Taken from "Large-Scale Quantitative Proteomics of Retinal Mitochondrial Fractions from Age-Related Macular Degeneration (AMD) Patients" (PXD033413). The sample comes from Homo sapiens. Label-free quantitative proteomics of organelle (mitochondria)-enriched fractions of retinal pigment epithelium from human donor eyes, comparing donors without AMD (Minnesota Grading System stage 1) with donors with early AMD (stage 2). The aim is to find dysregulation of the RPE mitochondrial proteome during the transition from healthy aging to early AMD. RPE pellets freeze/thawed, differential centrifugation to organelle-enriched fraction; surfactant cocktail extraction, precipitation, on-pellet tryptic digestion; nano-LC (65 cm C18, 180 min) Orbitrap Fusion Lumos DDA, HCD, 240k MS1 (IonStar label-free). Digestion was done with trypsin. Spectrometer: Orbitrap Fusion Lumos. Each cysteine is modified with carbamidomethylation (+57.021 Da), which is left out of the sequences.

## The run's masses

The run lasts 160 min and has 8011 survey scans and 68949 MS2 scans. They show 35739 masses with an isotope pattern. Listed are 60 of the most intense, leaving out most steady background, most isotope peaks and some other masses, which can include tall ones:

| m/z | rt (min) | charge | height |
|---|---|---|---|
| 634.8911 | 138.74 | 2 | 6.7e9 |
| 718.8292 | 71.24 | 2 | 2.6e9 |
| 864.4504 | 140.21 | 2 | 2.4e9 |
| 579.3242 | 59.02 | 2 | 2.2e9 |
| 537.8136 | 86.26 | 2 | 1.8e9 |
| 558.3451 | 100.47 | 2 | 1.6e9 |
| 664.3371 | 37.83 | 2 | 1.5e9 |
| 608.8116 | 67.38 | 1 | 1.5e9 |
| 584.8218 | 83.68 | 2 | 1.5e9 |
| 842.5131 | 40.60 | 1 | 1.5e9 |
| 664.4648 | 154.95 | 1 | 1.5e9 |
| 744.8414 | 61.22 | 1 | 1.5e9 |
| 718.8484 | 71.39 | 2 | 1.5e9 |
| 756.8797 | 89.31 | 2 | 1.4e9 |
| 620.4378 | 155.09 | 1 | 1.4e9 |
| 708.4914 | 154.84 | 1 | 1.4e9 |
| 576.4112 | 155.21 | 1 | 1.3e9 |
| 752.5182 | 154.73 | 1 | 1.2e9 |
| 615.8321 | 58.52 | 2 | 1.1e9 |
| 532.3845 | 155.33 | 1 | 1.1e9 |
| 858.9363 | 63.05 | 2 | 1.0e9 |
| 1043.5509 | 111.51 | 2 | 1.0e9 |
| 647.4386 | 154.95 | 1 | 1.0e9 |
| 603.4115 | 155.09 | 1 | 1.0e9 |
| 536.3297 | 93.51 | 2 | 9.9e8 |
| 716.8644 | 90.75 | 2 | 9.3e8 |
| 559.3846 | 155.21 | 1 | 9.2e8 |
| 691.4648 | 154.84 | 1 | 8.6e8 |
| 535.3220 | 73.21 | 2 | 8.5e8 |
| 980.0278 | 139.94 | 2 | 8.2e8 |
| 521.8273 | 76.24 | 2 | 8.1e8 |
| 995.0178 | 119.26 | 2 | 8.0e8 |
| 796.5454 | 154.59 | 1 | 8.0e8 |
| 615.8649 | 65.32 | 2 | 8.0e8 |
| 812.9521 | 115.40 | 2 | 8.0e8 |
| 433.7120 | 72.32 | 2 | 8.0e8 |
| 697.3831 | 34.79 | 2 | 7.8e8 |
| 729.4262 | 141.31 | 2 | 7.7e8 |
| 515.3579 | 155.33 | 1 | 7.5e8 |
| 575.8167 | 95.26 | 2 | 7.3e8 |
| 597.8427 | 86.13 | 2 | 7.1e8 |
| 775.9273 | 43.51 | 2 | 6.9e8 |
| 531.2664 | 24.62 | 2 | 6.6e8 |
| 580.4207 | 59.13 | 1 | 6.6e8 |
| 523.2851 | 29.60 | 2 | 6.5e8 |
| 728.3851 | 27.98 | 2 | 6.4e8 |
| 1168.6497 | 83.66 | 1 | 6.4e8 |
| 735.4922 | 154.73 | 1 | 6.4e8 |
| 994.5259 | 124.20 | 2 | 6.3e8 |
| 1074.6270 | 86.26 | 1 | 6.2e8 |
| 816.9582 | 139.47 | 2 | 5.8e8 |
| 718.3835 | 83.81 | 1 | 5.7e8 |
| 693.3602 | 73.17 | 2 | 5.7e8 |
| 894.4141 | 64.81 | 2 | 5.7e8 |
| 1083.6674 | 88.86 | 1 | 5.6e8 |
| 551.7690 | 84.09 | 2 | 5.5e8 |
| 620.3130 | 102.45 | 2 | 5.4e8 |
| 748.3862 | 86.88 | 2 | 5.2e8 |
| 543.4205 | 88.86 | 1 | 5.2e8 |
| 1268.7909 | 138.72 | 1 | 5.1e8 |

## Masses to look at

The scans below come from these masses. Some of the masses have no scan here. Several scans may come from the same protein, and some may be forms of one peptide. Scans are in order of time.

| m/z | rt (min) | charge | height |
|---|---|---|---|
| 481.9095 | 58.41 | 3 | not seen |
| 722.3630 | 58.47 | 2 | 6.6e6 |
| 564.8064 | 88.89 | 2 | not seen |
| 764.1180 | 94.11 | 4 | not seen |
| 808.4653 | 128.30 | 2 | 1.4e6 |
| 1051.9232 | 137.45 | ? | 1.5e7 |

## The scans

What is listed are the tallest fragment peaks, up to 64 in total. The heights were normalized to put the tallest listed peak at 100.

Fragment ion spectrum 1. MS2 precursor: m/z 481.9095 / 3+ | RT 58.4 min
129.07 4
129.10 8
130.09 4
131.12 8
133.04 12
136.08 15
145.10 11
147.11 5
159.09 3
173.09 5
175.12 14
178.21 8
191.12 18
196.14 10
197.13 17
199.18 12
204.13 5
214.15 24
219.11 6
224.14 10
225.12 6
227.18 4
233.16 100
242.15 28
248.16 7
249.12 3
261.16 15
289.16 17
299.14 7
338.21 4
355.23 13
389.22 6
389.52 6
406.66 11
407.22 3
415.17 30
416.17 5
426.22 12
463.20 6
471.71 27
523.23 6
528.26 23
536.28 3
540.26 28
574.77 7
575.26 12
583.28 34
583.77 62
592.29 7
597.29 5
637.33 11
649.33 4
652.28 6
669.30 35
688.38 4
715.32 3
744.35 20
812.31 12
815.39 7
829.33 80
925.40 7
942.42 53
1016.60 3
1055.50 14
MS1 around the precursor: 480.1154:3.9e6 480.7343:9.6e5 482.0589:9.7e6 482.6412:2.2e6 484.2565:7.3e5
Best candidate: FLQLLCENHNR
Reliability: confident
Protein: Inositol 1,4,5-trisphosphate-gated calcium channel ITPR1 (ITPR1, Q14643) (or a close relative)
Labelled peaks: 233.16 -> a(2); 829.33 -> y(6); 583.77 -> y(9)-NH3²⁺; 942.42 -> y(7); 669.30 -> y(5); 583.28 -> y(9)-H2O²⁺; 415.17 -> y(6)²⁺; 242.15 -> int LQ; 540.26 -> y(4); 471.71 -> y(7)²⁺; 214.15 -> int LQ-CO; 528.26 -> y(8)²⁺; 289.16 -> y(2); 261.16 -> b(2); 1055.50 -> y(8); 175.12 -> y(1); 355.23 -> int LQL; 426.22 -> y(3); 133.04 -> imm(C(cam)); 199.18 -> int LL-CO; 812.31 -> y(6)-NH3; 406.66 -> y(6)-NH3²⁺; 925.40 -> y(7)-NH3; 592.29 -> y(9)²⁺; 463.20 -> y(7)-NH3²⁺; 652.28 -> y(5)-NH3; 389.22 -> b(3); 227.18 -> int LL

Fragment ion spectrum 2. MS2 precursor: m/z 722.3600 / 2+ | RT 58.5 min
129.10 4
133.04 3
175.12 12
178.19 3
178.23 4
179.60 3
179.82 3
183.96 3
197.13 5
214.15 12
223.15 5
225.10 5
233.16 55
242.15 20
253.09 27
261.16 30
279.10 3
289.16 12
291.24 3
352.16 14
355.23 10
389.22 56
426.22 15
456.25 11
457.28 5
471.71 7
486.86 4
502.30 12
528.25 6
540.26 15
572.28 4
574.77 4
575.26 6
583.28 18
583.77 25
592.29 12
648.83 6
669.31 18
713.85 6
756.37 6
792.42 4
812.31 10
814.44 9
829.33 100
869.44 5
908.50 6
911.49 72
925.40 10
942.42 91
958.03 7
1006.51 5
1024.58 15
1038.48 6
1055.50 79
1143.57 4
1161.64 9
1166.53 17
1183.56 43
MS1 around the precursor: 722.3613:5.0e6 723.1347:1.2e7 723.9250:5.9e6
Same neutral mass as scan 1, at another charge and at about the same time. Recurring here: that scan's y(4), y(5), y(6), y(7), y(7)²⁺, y(8), y(8)²⁺ and y(9)²⁺.
Best candidate: FLQLLCENHNR
Reliability: confident
Protein: Inositol 1,4,5-trisphosphate-gated calcium channel ITPR1 (ITPR1, Q14643) (or a close relative)
Labelled peaks: 829.33 -> y(6); 942.42 -> y(7); 1055.50 -> y(8); 389.22 -> b(3); 233.16 -> a(2); 1183.56 -> y(9); 261.16 -> b(2); 583.77 -> y(9)-NH3²⁺; 242.15 -> int LQ; 669.31 -> y(5); 583.28 -> y(9)-H2O²⁺; 1166.53 -> y(9)-NH3; 426.22 -> y(3); 540.26 -> y(4); 592.29 -> y(9)²⁺; 502.30 -> b(4); 175.12 -> y(1); 214.15 -> int LQ-CO; 289.16 -> y(2); 355.23 -> int LQL; 812.31 -> y(6)-NH3; 925.40 -> y(7)-NH3; 471.71 -> y(7)²⁺; 713.85 -> precursor-NH3²⁺; 528.25 -> y(8)²⁺; 648.83 -> y(10)²⁺; 1038.48 -> y(8)-NH3; 133.04 -> imm(C(cam))
Likely interfering peptide: DHVYLQLHHLPPEQLATR/3 at m/z 723.05, with 253.09 -> b(2); 352.16 -> b(3); 756.37 -> b(6); 814.44 -> y(7); 869.44 -> b(7); 911.49 -> y(8); 1006.51 -> b(8); 1024.58 -> y(9); 1143.57 -> b(9); 1161.64 -> y(10)

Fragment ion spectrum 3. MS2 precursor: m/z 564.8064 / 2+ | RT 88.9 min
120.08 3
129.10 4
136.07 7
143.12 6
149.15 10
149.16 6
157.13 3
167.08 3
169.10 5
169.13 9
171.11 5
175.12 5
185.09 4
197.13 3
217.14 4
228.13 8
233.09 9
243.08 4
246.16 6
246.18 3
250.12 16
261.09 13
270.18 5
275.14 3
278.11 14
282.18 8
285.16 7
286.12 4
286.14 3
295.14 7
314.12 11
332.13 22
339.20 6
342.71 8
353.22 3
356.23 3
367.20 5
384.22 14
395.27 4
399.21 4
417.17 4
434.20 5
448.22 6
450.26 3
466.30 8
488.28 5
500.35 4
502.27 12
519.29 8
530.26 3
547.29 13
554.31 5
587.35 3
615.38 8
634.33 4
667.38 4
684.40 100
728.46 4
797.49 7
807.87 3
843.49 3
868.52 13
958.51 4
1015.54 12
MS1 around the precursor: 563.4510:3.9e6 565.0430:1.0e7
Best candidate: EMAIPVLEAR
Reliability: confident
Protein: Delta-1-pyrroline-5-carboxylate synthase (ALDH18A1, P54886)
Labelled peaks: 684.40 -> y(6); 332.13 -> b(3); 261.09 -> b(2); 868.52 -> y(8); 314.12 -> b(3)-H2O; 169.13 -> int PV-CO; 233.09 -> a(2); 282.18 -> int AIP; 342.71 -> y(6)²⁺; 797.49 -> y(7); 246.16 -> y(2); 488.28 -> y(4); 175.12 -> y(1); 667.38 -> y(6)-NH3; 243.08 -> b(2)-H2O; 197.13 -> int PV; 587.35 -> y(5)

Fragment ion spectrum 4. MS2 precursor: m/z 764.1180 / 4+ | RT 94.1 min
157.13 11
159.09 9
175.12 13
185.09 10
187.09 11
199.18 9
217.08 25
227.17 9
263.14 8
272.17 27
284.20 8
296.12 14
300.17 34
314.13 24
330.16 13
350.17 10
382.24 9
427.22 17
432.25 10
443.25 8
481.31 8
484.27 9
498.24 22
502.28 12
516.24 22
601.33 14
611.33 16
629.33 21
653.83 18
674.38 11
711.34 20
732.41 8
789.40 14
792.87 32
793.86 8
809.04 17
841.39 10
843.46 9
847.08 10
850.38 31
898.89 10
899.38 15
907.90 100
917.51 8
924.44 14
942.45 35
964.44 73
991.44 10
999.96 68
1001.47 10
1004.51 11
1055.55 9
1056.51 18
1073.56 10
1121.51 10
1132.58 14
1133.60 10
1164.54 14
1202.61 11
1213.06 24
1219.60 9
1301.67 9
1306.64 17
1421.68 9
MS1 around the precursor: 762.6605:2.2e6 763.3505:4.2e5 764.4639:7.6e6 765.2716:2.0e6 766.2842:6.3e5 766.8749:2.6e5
Best candidate: LWSEIPSEIAIDDYDSSGASKDEIKER
Reliability: confident
Protein: Inositol 1,4,5-trisphosphate-gated calcium channel ITPR1 (ITPR1, Q14643)
Labelled peaks: 907.90 -> y(16)²⁺; 964.44 -> y(17)²⁺; 999.96 -> y(18)²⁺; 942.45 -> b(8); 300.17 -> b(2); 792.87 -> y(14)²⁺; 850.38 -> y(15)²⁺; 272.17 -> a(2); 217.08 -> int SE; 1213.06 -> y(22)²⁺; 314.13 -> int PSE; 516.24 -> b(4); 629.33 -> b(5); 711.34 -> y(13)²⁺; 653.83 -> y(12)²⁺; 1056.51 -> y(19)²⁺; 809.04 -> y(22)³⁺; 1306.64 -> y(12); 427.22 -> int SEIP; 899.38 -> y(16)-NH3²⁺; 296.12 -> int PSE-H2O; 924.44 -> b(8)-H2O; 1132.58 -> y(10); 789.40 -> y(6); 601.33 -> a(5); 1164.54 -> y(21)²⁺; 330.16 -> int SEI; 175.12 -> y(1); 1004.51 -> y(8); 674.38 -> y(5); 1202.61 -> y(11)-NH3; 991.44 -> y(18)-NH3²⁺; 841.39 -> y(15)-H2O²⁺; 898.89 -> y(16)-H2O²⁺; 432.25 -> y(3); 185.09 -> int PS; 1219.60 -> y(11); 159.09 -> imm(W); 1055.55 -> b(9); 1421.68 -> y(13); 917.51 -> y(7)

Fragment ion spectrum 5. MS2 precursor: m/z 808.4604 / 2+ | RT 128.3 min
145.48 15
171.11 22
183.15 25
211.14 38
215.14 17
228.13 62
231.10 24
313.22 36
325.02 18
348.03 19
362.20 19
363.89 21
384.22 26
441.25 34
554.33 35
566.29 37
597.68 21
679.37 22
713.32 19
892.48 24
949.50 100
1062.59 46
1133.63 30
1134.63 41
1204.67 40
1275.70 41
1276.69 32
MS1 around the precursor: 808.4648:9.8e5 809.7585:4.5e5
Best candidate: VAGIAAALGGGVLGFTGGK
Reliability: confident
Protein: Syntaxin-17 (STX17, P56962)
Labelled peaks: 949.50 -> y(11); 228.13 -> b(3); 1062.59 -> y(12); 1134.63 -> y(13)+i; 1275.70 -> y(15); 1204.67 -> y(14); 566.29 -> y(6); 554.33 -> b(7); 1133.63 -> y(13); 892.48 -> y(10); 679.37 -> y(7); 171.11 -> b(2); 362.20 -> y(4)

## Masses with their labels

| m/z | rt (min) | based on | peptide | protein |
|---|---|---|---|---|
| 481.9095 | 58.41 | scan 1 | FLQLLCENHNR | ITPR1 (or a close relative) |
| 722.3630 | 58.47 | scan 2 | FLQLLCENHNR | ITPR1 (or a close relative) |
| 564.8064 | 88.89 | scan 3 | EMAIPVLEAR | ALDH18A1 |
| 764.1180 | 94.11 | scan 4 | LWSEIPSEIAIDDYDSSGASKDEIKER | ITPR1 |
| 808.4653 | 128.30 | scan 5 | VAGIAAALGGGVLGFTGGK | STX17 |
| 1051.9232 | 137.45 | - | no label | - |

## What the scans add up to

- Scans 1, 2 and 4: 2 peptides of Inositol 1,4,5-trisphosphate-gated calcium channel ITPR1 (ITPR1, Q14643). These scans cover residues 807-833 and 1980-1990 of its 2758 residues. 1 of the peptides could also come from a close relative.